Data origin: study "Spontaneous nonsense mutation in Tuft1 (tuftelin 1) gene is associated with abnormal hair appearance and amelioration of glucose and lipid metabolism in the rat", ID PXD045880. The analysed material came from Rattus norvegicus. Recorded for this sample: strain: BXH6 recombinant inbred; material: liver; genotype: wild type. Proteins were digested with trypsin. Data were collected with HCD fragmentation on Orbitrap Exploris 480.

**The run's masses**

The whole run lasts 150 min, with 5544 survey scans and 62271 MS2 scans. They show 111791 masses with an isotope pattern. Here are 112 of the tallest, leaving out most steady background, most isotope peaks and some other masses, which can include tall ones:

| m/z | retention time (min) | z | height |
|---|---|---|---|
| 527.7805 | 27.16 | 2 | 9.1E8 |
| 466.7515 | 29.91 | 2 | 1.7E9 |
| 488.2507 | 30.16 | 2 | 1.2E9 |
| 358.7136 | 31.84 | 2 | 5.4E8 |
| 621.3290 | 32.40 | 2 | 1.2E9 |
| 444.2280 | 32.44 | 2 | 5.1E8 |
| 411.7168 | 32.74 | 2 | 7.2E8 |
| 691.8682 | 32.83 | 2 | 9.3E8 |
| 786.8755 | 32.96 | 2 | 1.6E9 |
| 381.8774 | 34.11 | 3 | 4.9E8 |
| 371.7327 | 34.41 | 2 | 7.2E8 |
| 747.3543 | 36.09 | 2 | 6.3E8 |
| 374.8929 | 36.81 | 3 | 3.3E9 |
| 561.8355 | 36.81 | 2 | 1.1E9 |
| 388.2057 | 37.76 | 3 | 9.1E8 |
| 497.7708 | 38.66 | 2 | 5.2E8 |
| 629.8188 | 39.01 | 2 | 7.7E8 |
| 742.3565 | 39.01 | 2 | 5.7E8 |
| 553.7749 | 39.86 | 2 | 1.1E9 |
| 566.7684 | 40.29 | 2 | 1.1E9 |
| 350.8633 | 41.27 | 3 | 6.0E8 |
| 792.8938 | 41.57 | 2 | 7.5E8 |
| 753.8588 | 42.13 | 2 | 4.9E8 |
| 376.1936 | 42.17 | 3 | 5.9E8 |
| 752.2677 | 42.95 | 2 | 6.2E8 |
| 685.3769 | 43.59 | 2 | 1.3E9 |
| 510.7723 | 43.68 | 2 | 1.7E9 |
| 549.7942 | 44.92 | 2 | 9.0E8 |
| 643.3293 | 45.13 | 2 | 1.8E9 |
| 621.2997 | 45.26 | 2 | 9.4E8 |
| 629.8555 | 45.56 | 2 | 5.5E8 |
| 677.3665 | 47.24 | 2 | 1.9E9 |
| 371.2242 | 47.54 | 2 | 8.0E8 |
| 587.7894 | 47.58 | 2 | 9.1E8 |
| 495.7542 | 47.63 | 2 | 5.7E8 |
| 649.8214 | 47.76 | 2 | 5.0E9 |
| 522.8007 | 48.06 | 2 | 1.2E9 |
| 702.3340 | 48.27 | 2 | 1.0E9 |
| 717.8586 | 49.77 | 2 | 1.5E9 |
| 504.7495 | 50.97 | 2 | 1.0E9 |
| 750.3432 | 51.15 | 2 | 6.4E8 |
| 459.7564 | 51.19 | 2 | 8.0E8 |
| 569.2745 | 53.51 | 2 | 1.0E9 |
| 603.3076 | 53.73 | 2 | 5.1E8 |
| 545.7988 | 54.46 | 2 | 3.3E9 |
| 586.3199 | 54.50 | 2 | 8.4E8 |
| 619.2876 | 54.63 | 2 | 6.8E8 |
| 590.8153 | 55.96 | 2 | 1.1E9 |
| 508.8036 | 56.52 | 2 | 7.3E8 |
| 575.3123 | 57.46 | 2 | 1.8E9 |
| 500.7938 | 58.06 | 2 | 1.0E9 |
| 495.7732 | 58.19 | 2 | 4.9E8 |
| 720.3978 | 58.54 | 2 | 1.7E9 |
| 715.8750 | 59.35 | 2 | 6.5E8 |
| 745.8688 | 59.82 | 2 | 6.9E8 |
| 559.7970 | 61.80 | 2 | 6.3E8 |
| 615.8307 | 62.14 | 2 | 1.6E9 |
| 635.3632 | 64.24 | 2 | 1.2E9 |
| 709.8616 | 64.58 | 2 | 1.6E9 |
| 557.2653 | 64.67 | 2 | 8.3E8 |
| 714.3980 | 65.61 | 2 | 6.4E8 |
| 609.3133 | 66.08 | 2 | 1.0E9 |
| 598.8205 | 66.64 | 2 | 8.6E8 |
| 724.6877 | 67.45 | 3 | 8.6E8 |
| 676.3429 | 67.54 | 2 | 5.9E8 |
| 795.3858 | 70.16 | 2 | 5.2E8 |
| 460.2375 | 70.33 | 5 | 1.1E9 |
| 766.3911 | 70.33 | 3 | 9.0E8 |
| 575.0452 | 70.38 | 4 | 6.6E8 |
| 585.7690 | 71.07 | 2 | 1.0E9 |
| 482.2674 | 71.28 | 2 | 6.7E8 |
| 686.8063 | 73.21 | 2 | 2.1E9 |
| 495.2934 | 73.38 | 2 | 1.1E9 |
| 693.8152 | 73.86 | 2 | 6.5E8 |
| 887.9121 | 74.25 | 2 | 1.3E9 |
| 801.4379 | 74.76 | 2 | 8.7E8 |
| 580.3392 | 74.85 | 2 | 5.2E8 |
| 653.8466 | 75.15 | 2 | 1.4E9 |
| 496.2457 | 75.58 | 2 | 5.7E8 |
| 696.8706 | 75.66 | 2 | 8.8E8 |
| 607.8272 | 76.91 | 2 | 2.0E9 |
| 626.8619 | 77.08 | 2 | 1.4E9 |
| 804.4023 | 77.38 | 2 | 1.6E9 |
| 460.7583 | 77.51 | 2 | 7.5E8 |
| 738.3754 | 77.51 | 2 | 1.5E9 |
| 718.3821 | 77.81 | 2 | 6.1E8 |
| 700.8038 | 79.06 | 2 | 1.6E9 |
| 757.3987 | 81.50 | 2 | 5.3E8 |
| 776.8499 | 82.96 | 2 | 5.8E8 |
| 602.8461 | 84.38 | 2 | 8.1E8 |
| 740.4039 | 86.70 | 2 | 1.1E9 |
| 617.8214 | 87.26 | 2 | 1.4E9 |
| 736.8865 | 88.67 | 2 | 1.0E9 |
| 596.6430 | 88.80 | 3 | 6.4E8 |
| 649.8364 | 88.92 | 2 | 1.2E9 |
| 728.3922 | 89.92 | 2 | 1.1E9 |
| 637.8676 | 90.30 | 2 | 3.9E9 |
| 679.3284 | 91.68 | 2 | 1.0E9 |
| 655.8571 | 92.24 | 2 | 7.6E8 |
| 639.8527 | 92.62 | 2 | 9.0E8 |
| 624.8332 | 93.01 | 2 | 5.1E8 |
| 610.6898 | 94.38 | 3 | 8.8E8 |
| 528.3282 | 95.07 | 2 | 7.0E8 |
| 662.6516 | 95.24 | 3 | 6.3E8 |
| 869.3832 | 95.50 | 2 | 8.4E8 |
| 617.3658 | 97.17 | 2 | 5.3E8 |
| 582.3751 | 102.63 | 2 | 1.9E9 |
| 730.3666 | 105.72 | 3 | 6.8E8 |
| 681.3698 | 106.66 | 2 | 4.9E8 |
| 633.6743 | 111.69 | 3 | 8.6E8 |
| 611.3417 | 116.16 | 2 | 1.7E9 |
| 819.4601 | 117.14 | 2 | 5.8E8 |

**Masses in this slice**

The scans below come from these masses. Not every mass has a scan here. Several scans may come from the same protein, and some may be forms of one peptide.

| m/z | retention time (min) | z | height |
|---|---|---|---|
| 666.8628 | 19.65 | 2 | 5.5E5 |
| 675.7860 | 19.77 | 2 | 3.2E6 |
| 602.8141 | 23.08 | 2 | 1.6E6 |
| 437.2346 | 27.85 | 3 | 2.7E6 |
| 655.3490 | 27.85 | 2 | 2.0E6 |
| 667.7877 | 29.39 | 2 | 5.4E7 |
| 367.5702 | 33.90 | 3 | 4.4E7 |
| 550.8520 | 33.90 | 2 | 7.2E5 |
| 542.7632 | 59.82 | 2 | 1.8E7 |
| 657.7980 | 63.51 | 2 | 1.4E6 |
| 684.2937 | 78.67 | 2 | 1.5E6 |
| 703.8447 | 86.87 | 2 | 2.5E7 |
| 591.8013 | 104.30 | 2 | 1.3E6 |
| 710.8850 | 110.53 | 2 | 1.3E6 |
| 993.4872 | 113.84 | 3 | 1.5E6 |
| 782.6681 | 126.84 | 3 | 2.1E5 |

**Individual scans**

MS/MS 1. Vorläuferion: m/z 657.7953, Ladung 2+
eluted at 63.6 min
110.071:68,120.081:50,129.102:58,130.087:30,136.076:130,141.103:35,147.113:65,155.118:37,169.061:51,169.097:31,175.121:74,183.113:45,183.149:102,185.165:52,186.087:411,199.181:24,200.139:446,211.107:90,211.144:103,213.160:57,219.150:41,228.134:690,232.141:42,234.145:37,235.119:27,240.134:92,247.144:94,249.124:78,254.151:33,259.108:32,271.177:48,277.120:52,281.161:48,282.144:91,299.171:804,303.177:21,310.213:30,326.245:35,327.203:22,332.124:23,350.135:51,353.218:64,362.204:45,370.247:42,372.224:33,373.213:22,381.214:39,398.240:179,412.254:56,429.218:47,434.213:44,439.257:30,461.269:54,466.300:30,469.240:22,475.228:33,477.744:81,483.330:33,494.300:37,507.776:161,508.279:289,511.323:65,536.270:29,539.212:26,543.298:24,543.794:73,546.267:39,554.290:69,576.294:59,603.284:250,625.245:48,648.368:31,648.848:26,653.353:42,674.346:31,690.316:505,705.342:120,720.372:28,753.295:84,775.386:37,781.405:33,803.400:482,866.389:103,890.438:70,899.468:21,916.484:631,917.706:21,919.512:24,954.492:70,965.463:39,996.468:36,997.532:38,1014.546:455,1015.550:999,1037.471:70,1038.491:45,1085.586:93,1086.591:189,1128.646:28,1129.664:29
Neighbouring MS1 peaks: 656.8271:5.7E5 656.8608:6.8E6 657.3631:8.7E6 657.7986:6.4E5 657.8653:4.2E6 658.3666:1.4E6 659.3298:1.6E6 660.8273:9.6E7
Peak annotations: [(136.076, "Imm-Y"), (866.389, "y7"), (753.295, "y6"), (175.121, "y1"), (169.061, "b2-H2O"), (350.135, "b3"), (625.245, "y5"), (965.463, "y8"), (332.124, "b3-H2O")]
Sequence: EGYVLQATC(mmts)ER 90%
Source protein: Myosin phosphatase Rho-interacting protein (Mprip, Q9ERE6)
Likely also present: NLAPLVEDVQSK (2+, m/z 656.86): y1 147.113, b2 228.134, y2 234.145, b3 299.171, y3 362.204, y6 705.342, y9 1014.546, y10 1085.586

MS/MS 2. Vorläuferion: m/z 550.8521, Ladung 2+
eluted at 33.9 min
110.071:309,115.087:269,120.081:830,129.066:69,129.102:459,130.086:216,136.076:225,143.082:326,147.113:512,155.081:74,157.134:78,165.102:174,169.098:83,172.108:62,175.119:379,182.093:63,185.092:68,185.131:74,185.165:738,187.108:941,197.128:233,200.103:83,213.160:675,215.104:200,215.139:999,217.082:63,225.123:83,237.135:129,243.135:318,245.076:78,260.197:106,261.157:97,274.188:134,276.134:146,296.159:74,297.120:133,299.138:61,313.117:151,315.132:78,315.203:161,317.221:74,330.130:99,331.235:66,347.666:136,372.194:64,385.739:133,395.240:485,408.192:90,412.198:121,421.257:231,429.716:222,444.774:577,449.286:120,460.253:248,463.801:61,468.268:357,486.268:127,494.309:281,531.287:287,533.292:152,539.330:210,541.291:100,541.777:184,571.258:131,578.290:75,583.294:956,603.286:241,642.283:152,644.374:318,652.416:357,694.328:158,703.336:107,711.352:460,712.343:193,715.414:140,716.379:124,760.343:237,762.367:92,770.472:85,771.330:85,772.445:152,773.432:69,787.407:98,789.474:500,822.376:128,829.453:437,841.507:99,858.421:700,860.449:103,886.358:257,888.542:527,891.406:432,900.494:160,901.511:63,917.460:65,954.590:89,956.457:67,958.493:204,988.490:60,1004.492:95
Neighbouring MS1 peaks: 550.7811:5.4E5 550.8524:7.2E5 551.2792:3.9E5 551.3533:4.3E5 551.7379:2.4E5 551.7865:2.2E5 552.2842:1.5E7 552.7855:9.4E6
Peak annotations: [(185.165, "a2"), (213.160, "b2"), (444.774, "y8++"), (888.542, "y8"), (147.113, "y1"), (789.474, "y7"), (395.240, "y7++"), (129.102, "y1-H2O"), (652.416, "y6"), (110.071, "Imm-H"), (494.309, "y9++"), (421.257, "b8++"), (130.086, "y1-NH3"), (539.330, "y5"), (772.445, "y7-NH3"), (385.739, "b7++"), (449.286, "b4"), (260.197, "y2"), (841.507, "b8"), (954.590, "b9"), (770.472, "b7"), (331.235, "y3")]
Sequence: IVVHLAHALK 99%
Source protein: Acetyl-CoA acetyltransferase, mitochondrial (Acat1, P17764)

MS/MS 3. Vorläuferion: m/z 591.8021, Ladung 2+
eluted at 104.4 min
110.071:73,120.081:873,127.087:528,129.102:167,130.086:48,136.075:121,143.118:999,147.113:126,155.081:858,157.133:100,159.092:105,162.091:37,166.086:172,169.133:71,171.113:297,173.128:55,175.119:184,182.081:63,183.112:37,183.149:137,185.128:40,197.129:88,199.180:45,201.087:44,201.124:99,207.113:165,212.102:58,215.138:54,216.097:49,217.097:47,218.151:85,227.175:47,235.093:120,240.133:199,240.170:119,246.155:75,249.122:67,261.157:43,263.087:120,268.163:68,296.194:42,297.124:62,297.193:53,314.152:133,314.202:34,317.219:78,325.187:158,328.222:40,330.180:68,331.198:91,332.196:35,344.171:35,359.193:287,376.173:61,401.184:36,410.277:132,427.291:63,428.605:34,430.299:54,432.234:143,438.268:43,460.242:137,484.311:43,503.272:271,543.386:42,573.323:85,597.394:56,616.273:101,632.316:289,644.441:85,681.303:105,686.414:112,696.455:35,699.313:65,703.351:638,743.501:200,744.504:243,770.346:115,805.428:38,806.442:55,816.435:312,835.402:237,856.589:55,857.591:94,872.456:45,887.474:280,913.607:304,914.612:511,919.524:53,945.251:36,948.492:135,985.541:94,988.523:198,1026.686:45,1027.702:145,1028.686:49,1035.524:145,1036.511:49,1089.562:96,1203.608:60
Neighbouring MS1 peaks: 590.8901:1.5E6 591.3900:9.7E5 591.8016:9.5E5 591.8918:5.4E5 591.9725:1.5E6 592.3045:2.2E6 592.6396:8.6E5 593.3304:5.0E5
Peak annotations: [(120.081, "Imm-F"), (359.193, "y3"), (835.402, "y7"), (129.102, "y1-H2O"), (207.113, "a2"), (1035.524, "y9"), (460.242, "y4"), (948.492, "y8"), (147.113, "y1"), (686.414, "y6"), (573.323, "y5"), (330.180, "b3-H2O"), (130.086, "y1-NH3"), (217.097, "b2-H2O")]
Sequence: FSLC(mmts)ILTPDK 99%
Source protein: Myosin phosphatase Rho-interacting protein (Mprip, Q9ERE6)

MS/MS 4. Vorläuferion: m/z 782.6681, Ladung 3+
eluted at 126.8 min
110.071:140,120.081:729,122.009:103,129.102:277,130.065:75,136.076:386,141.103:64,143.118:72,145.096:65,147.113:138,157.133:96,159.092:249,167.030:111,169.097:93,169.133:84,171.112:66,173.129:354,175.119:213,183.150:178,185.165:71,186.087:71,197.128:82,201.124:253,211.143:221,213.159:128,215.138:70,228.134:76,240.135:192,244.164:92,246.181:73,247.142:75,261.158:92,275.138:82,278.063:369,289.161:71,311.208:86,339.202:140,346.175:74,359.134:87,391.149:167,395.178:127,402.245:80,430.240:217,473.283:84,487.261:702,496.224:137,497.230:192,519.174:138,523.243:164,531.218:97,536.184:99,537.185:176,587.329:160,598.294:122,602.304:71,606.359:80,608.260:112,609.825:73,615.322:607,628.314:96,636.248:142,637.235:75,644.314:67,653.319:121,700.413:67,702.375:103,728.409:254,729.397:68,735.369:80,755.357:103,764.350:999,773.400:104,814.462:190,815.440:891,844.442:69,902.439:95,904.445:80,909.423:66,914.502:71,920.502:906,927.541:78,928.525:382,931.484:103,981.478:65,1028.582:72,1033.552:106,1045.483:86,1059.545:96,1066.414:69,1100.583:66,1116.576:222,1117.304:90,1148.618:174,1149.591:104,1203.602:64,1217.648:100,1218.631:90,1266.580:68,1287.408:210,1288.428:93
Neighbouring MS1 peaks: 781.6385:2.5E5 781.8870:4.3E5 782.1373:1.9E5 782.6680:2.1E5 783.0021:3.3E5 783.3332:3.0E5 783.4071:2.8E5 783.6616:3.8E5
Peak annotations: [(815.440, "y8"), (487.261, "y5"), (615.322, "y6"), (928.525, "y9"), (278.063, "b2"), (728.409, "y7"), (1116.576, "y11"), (430.240, "y4"), (175.119, "y1"), (1287.408, "b11"), (391.149, "b3"), (598.294, "y6-NH3"), (122.009, "a1"), (1059.545, "y10"), (1117.304, "b9")]
Sequence: C(mmts)QLMDC(mmts)SEDLGMLSIQGPASR 99%
Source protein: Sarcosine dehydrogenase, mitochondrial (Sardh, Q64380)

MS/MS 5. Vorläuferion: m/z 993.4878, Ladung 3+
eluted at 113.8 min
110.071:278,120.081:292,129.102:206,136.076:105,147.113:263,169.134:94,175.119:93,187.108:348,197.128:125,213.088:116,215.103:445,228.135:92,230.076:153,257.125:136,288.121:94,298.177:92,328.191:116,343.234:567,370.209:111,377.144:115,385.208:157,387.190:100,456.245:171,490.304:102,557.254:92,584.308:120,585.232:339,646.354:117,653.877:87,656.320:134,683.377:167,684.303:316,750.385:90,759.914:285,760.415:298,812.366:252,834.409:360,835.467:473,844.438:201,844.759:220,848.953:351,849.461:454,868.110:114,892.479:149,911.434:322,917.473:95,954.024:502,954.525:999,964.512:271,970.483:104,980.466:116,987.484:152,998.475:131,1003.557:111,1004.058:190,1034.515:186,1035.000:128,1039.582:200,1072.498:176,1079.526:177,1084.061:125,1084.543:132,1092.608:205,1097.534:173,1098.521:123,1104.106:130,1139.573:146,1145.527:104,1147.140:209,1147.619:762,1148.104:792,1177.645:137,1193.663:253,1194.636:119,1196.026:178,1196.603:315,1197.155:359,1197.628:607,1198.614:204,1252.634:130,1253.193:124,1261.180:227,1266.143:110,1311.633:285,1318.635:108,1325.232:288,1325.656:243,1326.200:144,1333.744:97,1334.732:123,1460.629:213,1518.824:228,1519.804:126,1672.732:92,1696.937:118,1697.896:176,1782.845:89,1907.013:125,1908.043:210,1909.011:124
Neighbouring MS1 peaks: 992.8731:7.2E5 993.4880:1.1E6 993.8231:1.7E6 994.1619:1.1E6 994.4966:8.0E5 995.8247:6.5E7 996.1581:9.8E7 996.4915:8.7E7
Peak annotations: [(1197.628, "y21++"), (343.234, "y3"), (835.467, "y7"), (834.409, "y14++"), (585.232, "b5"), (911.434, "b8"), (684.303, "b6"), (1196.603, "b11"), (760.415, "y13++ iso1"), (120.081, "Imm-F"), (759.914, "y13++"), (1311.633, "b12"), (110.071, "Imm-H"), (964.512, "y8"), (147.113, "y1"), (1193.663, "y10"), (812.366, "b7"), (1518.824, "y13"), (1460.629, "b13"), (129.102, "y1-H2O"), (1092.608, "y9"), (1034.515, "y18++"), (1079.526, "b10-H2O"), (1072.498, "b19++"), (1097.534, "b10"), (456.245, "int(TKEP)"), (230.076, "b2"), (987.484, "parent-H2O+++"), (1139.573, "y20-NH3++"), (656.320, "b12++"), (998.475, "b9"), (1084.061, "y19++"), (980.466, "b9-H2O"), (377.144, "b3"), (868.110, "y23+++"), (1266.143, "y22++"), (1318.635, "b23++"), (490.304, "y4"), (1672.732, "b15"), (1782.845, "y15"), (653.877, "y11++")]
Sequence: DNFAHVQVSVVDC(mmts)PDLTKEPFTFPVK 99%
Source protein: Ester hydrolase C11orf54 homolog (Q5U2Q3)

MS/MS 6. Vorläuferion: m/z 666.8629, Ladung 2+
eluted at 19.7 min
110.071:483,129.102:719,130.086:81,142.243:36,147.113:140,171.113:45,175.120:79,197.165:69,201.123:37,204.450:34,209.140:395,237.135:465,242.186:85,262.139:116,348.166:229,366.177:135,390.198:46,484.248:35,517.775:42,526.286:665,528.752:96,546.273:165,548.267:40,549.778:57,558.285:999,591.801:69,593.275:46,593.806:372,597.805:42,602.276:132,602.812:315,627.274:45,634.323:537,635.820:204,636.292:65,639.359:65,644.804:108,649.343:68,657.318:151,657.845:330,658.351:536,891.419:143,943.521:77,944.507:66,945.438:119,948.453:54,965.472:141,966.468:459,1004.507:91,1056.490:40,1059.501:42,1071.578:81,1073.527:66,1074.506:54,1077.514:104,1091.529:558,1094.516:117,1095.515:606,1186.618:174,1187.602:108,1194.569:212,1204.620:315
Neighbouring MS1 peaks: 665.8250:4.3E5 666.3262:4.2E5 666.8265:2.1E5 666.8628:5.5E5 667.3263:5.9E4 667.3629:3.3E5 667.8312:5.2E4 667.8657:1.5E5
Peak annotations: [(129.102, "y1-H2O"), (1091.529, "y9"), (658.351, "parent-NH3++"), (593.806, "b10++"), (1204.620, "y10"), (602.812, "y10++"), (1186.618, "b10"), (546.273, "y9++"), (891.419, "y7"), (147.113, "y1"), (262.139, "y2"), (1187.602, "y10-NH3"), (1004.507, "y8"), (242.186, "b2"), (130.086, "y1-NH3"), (1071.578, "b9"), (943.521, "b8"), (1073.527, "y9-H2O"), (1074.506, "y9-NH3"), (390.198, "y3")]
Sequence: KLSISREEQDK 99%
Source protein: Acetyl-CoA acetyltransferase, mitochondrial (Acat1, P17764)

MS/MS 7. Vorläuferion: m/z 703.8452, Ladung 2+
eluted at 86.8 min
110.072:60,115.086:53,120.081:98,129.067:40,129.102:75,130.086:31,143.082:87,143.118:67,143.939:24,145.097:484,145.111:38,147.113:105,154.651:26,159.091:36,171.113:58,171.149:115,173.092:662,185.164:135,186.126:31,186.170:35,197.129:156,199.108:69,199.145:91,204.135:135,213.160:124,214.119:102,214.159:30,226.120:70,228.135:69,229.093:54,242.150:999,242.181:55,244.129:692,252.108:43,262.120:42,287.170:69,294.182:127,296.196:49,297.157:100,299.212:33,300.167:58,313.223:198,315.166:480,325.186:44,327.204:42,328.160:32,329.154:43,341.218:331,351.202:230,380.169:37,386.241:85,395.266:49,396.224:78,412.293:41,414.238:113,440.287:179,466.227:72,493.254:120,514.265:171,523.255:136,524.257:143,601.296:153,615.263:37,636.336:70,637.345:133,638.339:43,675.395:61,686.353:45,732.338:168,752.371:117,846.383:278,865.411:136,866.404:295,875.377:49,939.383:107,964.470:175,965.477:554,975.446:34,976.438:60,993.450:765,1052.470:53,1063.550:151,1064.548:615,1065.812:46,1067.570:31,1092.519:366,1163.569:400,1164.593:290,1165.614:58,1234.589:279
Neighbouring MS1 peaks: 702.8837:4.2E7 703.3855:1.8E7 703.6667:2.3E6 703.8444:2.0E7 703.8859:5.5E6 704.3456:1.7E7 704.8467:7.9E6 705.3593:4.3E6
Peak annotations: [(993.450, "y8"), (244.129, "b3"), (173.092, "b2"), (145.097, "a2"), (315.166, "b4"), (1163.569, "y10"), (1092.519, "y9"), (1234.589, "y11"), (846.383, "y7"), (351.202, "y3"), (514.265, "y4"), (732.338, "y6"), (601.296, "y5"), (204.135, "y2"), (414.238, "b5"), (147.113, "y1"), (214.119, "int(AAA)"), (297.157, "b4-H2O"), (120.081, "Imm-F"), (143.082, "int(AA)"), (386.241, "a5"), (396.224, "b5-H2O"), (129.102, "y1-H2O"), (226.120, "b3-H2O"), (287.170, "a4"), (143.118, "int(AV-CO)"), (171.113, "int(AV)"), (115.086, "int(AA-CO)"), (262.120, "int(FN)"), (975.446, "y8-H2O"), (130.086, "y1-NH3")]
Sequence: TAAAVFNMSYFGK 99%
Source protein: Sarcosine dehydrogenase, mitochondrial (Sardh, Q64380)
Likely also present: GALVVVNDLGGDFK (2+, m/z 702.38): b2 129.067, b3 242.150, y2 294.182, b4 341.218, b5 440.287, y4 466.227, y5 523.255, y6 636.336, y8 865.411, y9 964.470

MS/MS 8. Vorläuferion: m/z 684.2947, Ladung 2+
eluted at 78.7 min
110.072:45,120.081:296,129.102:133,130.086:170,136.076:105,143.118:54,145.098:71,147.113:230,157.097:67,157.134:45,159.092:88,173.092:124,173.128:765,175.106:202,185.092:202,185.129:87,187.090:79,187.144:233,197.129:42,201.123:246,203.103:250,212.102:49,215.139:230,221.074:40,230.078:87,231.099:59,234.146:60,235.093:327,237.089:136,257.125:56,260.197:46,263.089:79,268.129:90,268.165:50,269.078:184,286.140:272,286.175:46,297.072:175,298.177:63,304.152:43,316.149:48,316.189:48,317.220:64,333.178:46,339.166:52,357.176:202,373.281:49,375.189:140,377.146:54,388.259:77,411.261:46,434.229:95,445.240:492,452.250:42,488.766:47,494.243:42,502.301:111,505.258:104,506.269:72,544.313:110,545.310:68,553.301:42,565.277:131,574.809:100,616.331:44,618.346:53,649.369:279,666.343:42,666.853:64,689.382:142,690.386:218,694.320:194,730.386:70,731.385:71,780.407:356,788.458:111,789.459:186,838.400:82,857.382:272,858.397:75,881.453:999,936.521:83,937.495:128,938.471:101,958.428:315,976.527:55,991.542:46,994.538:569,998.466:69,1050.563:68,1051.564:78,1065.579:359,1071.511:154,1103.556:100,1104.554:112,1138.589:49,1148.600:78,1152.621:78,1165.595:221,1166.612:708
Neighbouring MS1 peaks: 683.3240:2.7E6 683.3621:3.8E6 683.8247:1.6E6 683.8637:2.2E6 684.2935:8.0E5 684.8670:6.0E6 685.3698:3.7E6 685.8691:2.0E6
Peak annotations: [(958.428, "y8"), (120.081, "Imm-F"), (857.382, "y7"), (694.320, "y6"), (269.078, "a2"), (297.072, "b2"), (1071.511, "y9"), (565.277, "y5"), (136.076, "Imm-Y"), (494.243, "y4")]
Sequence: FC(mmts)LTYEASMTR 90%
Source protein: Carnitine O-palmitoyltransferase 1, liver isoform (Cpt1a, P32198) (or a close relative)
Likely also present: TTTALTMFNAGIK (2+, m/z 684.87): y1 147.113, b2 203.103, y2 260.197, b3 304.152, y3 317.220, b4 375.189, y4 388.259, y5 502.301, y6 649.369, y7 780.407, y8 881.453, y9 994.538, y10 1065.579

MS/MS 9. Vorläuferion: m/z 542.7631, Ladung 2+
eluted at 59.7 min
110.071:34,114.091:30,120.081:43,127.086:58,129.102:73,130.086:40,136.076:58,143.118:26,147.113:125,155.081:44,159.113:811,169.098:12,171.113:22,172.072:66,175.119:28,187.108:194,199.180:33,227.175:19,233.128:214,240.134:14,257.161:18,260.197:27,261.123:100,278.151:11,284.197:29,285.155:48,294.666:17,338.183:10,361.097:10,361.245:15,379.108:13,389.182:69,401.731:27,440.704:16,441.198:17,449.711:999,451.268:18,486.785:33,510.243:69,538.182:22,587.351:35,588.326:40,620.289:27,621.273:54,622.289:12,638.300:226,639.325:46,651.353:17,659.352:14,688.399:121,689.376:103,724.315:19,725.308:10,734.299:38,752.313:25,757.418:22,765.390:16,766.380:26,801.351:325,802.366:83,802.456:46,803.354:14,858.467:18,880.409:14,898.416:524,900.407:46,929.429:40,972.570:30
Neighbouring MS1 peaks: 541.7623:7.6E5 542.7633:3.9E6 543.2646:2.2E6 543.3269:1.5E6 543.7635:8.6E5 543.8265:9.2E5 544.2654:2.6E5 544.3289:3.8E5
Peak annotations: [(449.711, "y7++"), (159.113, "a2"), (898.416, "y7"), (638.300, "y5"), (233.128, "int(PY-CO)"), (187.108, "b2"), (147.113, "y1"), (261.123, "int(PY)"), (129.102, "y1-H2O"), (389.182, "int(PYQ)"), (510.243, "y4"), (136.076, "Imm-Y"), (621.273, "y5-NH3"), (130.086, "y1-NH3"), (260.197, "y2"), (620.289, "y5-H2O"), (752.313, "int(PYQC(mmts)TL)"), (538.182, "int(PYQC(mmts))"), (441.198, "y7-NH3++"), (440.704, "y7-H2O++"), (361.245, "y3"), (880.409, "y7-H2O"), (379.108, "int(QC(mmts)T)"), (169.098, "b2-H2O"), (361.097, "int(QC(mmts)T-H2O)")]
Sequence: SVPYQC(mmts)TLK 99%
Source protein: Sarcosine dehydrogenase, mitochondrial (Sardh, Q64380)

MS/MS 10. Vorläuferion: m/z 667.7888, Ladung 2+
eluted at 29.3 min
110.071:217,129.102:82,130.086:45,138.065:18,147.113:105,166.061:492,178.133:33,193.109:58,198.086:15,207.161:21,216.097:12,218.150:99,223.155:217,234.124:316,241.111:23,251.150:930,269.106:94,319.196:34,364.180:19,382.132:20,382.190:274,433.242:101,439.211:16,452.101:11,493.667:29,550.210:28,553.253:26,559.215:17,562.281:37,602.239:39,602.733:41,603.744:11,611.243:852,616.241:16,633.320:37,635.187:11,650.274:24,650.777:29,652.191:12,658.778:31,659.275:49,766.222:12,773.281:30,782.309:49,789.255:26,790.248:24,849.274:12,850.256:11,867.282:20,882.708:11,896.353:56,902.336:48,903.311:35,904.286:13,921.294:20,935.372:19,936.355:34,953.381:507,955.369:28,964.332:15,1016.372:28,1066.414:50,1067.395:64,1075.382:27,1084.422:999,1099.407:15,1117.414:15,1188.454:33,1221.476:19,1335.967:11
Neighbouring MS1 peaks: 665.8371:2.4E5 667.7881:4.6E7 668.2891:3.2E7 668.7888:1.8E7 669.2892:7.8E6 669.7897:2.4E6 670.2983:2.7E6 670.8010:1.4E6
Peak annotations: [(1084.422, "y10"), (251.150, "b2"), (611.243, "y11++"), (953.381, "y9"), (382.190, "b3"), (110.071, "Imm-H"), (223.155, "a2"), (147.113, "y1"), (433.242, "y4"), (218.150, "y2"), (269.106, "int(HM)"), (129.102, "y1-H2O"), (1067.395, "y10-NH3"), (896.353, "y8"), (1066.414, "y10-H2O"), (782.309, "y7"), (659.275, "parent-NH3++"), (902.336, "b8"), (130.086, "y1-NH3"), (602.733, "y11-NH3++"), (602.239, "y11-H2O++"), (562.281, "y5"), (633.320, "y6"), (319.196, "y3"), (936.355, "y9-NH3"), (1188.454, "b11"), (658.778, "parent-H2O++"), (773.281, "b7"), (550.210, "b10-H2O++"), (1016.372, "b9"), (553.253, "b5"), (241.111, "int(HM-CO)"), (1221.476, "y11"), (935.372, "y9-H2O"), (364.180, "b3-H2O"), (559.215, "b10++"), (439.211, "b4"), (1117.414, "b10"), (198.086, "int(NT-H2O)"), (1099.407, "b10-H2O"), (216.097, "int(NT)")]
Sequence: IHMGNC(mmts)AENTAK 99%
Source protein: Acetyl-CoA acetyltransferase, mitochondrial (Acat1, P17764)

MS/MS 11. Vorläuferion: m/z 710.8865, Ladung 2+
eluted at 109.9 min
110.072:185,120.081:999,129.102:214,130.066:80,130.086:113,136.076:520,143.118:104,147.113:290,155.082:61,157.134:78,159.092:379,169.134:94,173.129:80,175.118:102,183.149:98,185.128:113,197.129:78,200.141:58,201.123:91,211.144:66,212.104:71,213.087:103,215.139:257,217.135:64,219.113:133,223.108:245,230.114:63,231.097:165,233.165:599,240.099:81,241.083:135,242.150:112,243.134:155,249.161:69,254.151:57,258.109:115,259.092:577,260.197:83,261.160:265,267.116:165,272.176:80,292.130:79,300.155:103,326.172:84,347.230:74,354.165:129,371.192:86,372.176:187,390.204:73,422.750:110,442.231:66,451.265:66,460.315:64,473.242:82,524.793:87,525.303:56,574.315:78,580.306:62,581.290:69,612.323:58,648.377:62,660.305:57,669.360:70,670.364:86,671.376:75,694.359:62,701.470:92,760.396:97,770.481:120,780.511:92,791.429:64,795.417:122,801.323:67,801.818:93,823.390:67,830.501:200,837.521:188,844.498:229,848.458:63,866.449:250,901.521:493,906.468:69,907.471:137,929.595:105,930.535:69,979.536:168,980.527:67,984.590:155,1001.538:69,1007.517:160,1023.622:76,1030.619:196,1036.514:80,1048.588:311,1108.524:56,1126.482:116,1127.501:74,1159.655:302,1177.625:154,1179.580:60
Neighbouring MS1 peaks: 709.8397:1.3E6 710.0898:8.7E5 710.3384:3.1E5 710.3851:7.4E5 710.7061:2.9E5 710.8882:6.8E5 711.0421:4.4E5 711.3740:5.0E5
Peak annotations: [(147.113, "y1"), (866.449, "y8"), (129.102, "y1-H2O"), (979.536, "y9"), (795.417, "y7"), (185.128, "b2"), (130.086, "y1-NH3"), (260.197, "y2"), (157.134, "a2"), (442.231, "b4"), (694.359, "y6")]
Sequence: LAEQIATLC(mmts)ATLK 90%
Source protein: Syntaxin-binding protein 1 (Stxbp1, P61765)
Likely also present: EEIFGPVM(ox)QILK (2+, m/z 710.38): b2 259.092, b3 372.176, y5 648.377, y7 844.498, y8 901.521, y9 1048.588

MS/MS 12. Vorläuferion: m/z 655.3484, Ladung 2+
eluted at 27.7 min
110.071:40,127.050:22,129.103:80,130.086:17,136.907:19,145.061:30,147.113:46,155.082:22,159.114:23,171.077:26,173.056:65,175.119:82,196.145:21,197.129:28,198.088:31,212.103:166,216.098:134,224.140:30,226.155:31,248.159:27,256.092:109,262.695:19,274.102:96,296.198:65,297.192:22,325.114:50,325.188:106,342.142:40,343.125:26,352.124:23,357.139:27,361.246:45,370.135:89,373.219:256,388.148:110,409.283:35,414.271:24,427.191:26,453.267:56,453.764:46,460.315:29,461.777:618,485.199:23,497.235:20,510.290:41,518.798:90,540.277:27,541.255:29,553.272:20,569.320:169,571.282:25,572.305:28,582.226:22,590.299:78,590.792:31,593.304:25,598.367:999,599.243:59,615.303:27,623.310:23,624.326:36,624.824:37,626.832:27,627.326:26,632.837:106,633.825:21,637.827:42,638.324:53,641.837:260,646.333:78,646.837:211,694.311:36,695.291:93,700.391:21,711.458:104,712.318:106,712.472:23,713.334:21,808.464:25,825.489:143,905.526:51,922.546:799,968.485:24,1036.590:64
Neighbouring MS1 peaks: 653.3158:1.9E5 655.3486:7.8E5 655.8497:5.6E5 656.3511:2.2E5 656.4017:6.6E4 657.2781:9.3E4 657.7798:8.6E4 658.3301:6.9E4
Peak annotations: [(598.367, "y5"), (922.546, "y8"), (461.777, "y8++"), (373.219, "y3"), (646.837, "parent-NH3++"), (569.320, "y10++"), (212.103, "int(NP)"), (825.489, "y7"), (216.098, "int(TN)"), (388.148, "b4"), (256.092, "b3-H2O"), (325.188, "int(PNI)"), (712.318, "b7"), (711.458, "y6"), (274.102, "b3"), (695.291, "b7-NH3"), (518.798, "y9++"), (370.135, "b4-H2O"), (175.119, "y1"), (646.333, "parent-H2O++"), (173.056, "b2"), (1036.590, "y9"), (599.243, "b6"), (453.267, "y8-NH3++"), (905.526, "y8-NH3"), (510.290, "y9-NH3++"), (694.311, "b7-H2O"), (226.155, "int(PK)"), (198.088, "int(TN-H2O)"), (145.061, "a2"), (626.832, "y11++"), (427.191, "int(TNPN)"), (808.464, "y7-NH3"), (485.199, "b5")]
Sequence: GDTNPNIPKPTR 99%
Source protein: Carnitine O-palmitoyltransferase 1, liver isoform (Cpt1a, P32198)

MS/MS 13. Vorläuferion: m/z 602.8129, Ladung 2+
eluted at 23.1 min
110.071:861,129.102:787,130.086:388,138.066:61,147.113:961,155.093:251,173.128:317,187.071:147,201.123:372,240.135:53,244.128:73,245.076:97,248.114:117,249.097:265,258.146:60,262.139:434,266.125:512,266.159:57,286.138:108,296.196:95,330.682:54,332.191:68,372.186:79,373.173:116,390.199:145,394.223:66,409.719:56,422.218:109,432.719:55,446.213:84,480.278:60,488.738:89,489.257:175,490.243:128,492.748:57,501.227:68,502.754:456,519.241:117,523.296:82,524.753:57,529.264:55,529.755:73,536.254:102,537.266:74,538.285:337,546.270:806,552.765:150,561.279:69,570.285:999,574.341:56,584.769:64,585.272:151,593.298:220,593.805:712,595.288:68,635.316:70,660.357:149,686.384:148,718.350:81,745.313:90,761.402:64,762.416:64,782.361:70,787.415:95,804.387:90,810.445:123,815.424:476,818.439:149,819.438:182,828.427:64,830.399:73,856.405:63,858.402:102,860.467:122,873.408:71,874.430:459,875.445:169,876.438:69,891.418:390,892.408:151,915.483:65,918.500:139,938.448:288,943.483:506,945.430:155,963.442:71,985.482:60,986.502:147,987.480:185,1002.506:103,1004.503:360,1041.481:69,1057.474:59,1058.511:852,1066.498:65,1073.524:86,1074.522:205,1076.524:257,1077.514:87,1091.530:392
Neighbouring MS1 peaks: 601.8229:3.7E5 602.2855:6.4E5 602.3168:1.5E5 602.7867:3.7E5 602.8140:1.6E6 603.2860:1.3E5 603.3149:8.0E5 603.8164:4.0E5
Relative to scan 6, the neutral mass is about 128.10 Da lighter. Shared peaks include that scan's y1, y2, y3, y7, y8, y9 and y9++. Shifted by that mass, divided by the ion's charge: scan 6's b8 to 815.424 (b7 here), b9 to 943.483 (b8 here), b10 to 1058.511 (b9 here), b10++ to 529.755 (b9++ here).
Peak annotations: [(147.113, "y1"), (1058.511, "b9"), (546.270, "y9++"), (129.102, "y1-H2O"), (593.805, "parent-H2O++"), (943.483, "b8"), (815.424, "b7"), (502.754, "y8++"), (262.139, "y2"), (1091.530, "y9"), (891.418, "y7"), (130.086, "y1-NH3"), (201.123, "b2"), (1004.503, "y8"), (173.128, "a2"), (987.480, "y8-NH3"), (686.384, "b6"), (986.502, "y8-H2O"), (390.199, "y3"), (519.241, "y4"), (373.173, "y3-NH3"), (296.196, "b3-H2O"), (804.387, "y6"), (1073.524, "y9-H2O"), (446.213, "y7++"), (372.186, "y3-H2O"), (537.266, "y9-H2O++"), (244.128, "y2-H2O"), (529.755, "b9++"), (873.408, "y7-H2O"), (1041.481, "b9-NH3"), (501.227, "y4-H2O")]
Sequence: LSISREEQDK 99%
Source protein: Acetyl-CoA acetyltransferase, mitochondrial (Acat1, P17764)

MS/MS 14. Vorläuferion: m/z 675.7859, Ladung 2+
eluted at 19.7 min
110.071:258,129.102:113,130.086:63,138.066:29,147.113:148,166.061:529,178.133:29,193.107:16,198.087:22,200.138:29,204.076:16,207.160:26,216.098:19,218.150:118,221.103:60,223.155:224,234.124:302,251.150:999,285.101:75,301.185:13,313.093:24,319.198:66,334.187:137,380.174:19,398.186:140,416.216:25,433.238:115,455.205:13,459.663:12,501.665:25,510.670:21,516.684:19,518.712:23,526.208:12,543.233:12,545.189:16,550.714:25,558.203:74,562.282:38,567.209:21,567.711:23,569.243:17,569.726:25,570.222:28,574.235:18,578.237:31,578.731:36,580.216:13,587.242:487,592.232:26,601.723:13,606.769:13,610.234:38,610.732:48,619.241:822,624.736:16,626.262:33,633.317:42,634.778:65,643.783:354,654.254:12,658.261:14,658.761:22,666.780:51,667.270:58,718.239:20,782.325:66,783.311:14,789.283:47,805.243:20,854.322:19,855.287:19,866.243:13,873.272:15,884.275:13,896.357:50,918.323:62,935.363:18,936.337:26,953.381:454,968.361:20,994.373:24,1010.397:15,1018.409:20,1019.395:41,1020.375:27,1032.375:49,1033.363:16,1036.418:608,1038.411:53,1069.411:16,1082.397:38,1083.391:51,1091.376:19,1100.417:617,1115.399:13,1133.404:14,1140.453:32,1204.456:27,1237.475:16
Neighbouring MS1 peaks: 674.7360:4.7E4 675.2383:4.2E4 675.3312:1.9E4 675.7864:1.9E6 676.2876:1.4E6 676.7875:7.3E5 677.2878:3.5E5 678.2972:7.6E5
Compared with scan 10, the neutral mass is about 15.99 Da heavier. Shared peaks include scan 10's y2, y3, y4, y5, y6, y7, y8 and y9. Moved by the same mass: scan 10's b3 to 398.186, b4 to 455.205, b5 to 569.243, b7 to 789.283, b8 to 918.323.
Peak annotations: [(251.150, "b2"), (619.241, "y11++"), (1100.417, "y10"), (1036.418, "y10-CH4SO"), (587.242, "y11-CH4SO++"), (953.381, "y9"), (643.783, "parent-CH4SO++"), (110.071, "Imm-H"), (223.155, "a2"), (147.113, "y1"), (398.186, "b3"), (334.187, "b3-CH4SO"), (218.150, "y2"), (433.238, "y4"), (129.102, "y1-H2O"), (285.101, "int(HM(ox))"), (558.203, "b10-H2O++"), (782.325, "y7"), (319.198, "y3"), (130.086, "y1-NH3"), (918.323, "b8"), (667.270, "parent-NH3++"), (666.780, "parent-H2O++"), (1083.391, "y10-NH3"), (896.357, "y8"), (1032.375, "b9"), (610.732, "y11-NH3++"), (789.283, "b7"), (633.317, "y6"), (562.282, "y5"), (610.234, "y11-H2O++"), (1082.397, "y10-H2O"), (1140.453, "b11-CH4SO"), (200.138, "y2-H2O"), (1204.456, "b11"), (550.714, "y10++"), (416.216, "y4-NH3"), (518.712, "y10-CH4SO++"), (567.711, "b10++ iso1"), (198.087, "int(NT-H2O)"), (567.209, "b10++"), (718.239, "b6"), (854.322, "b8-CH4SO"), (216.098, "int(NT)"), (380.174, "b3-H2O"), (516.684, "b9++"), (935.363, "y9-H2O"), (569.243, "b5"), (1069.411, "b10-CH4SO"), (1237.475, "y11"), (1133.404, "b10"), (1115.399, "b10-H2O"), (455.205, "b4"), (301.185, "y3-H2O"), (459.663, "b8++")]
Sequence: IHM(ox)GNC(mmts)AENTAK 99%
Source protein: Acetyl-CoA acetyltransferase, mitochondrial (Acat1, P17764)

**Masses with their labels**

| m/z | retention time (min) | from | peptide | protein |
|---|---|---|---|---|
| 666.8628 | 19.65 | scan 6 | KLSISREEQDK | Acat1 |
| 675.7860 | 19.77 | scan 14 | IHM(ox)GNC(mmts)AENTAK | Acat1 |
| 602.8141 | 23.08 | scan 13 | LSISREEQDK | Acat1 |
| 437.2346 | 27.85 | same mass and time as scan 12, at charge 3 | GDTNPNIPKPTR | Cpt1a |
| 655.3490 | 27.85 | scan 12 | GDTNPNIPKPTR | Cpt1a |
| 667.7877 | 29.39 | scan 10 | IHMGNC(mmts)AENTAK | Acat1 |
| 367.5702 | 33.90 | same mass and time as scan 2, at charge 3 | IVVHLAHALK | Acat1 |
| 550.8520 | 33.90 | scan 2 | IVVHLAHALK | Acat1 |
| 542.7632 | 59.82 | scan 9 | SVPYQC(mmts)TLK | Sardh |
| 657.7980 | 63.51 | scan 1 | EGYVLQATC(mmts)ER | Mprip |
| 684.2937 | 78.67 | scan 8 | FC(mmts)LTYEASMTR | Cpt1a (or a close relative) |
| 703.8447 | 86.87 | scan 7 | TAAAVFNMSYFGK | Sardh |
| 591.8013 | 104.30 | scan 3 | FSLC(mmts)ILTPDK | Mprip |
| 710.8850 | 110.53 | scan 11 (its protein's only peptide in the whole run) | LAEQIATLC(mmts)ATLK | Stxbp1 (rests on one peptide) |
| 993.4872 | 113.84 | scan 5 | DNFAHVQVSVVDC(mmts)PDLTKEPFTFPVK | Ester hydrolase C11orf54 homolog (Q5U2Q3) |
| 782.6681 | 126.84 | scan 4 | C(mmts)QLMDC(mmts)SEDLGMLSIQGPASR | Sardh |

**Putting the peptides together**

- Scans 1 and 3: 2 peptides of Myosin phosphatase Rho-interacting protein (Mprip, Q9ERE6). These scans cover residues 117-126 and 720-730 of its 1029 residues.
- Scans 2, 6, 10, 13 and 14: 4 peptides of Acetyl-CoA acetyltransferase, mitochondrial (Acat1, P17764). These scans cover residues 188-210 and 391-400 of its 424 residues.
- Scans 4, 7 and 9: 3 peptides of Sarcosine dehydrogenase, mitochondrial (Sardh, Q64380). These scans cover residues 39-47, 567-579 and 672-692 of its 919 residues.
- Scans 8 and 12: 2 peptides of Carnitine O-palmitoyltransferase 1, liver isoform (Cpt1a, P32198). These scans cover residues 506-517 and 585-595 of its 773 residues. 1 of the peptides could also come from a close relative.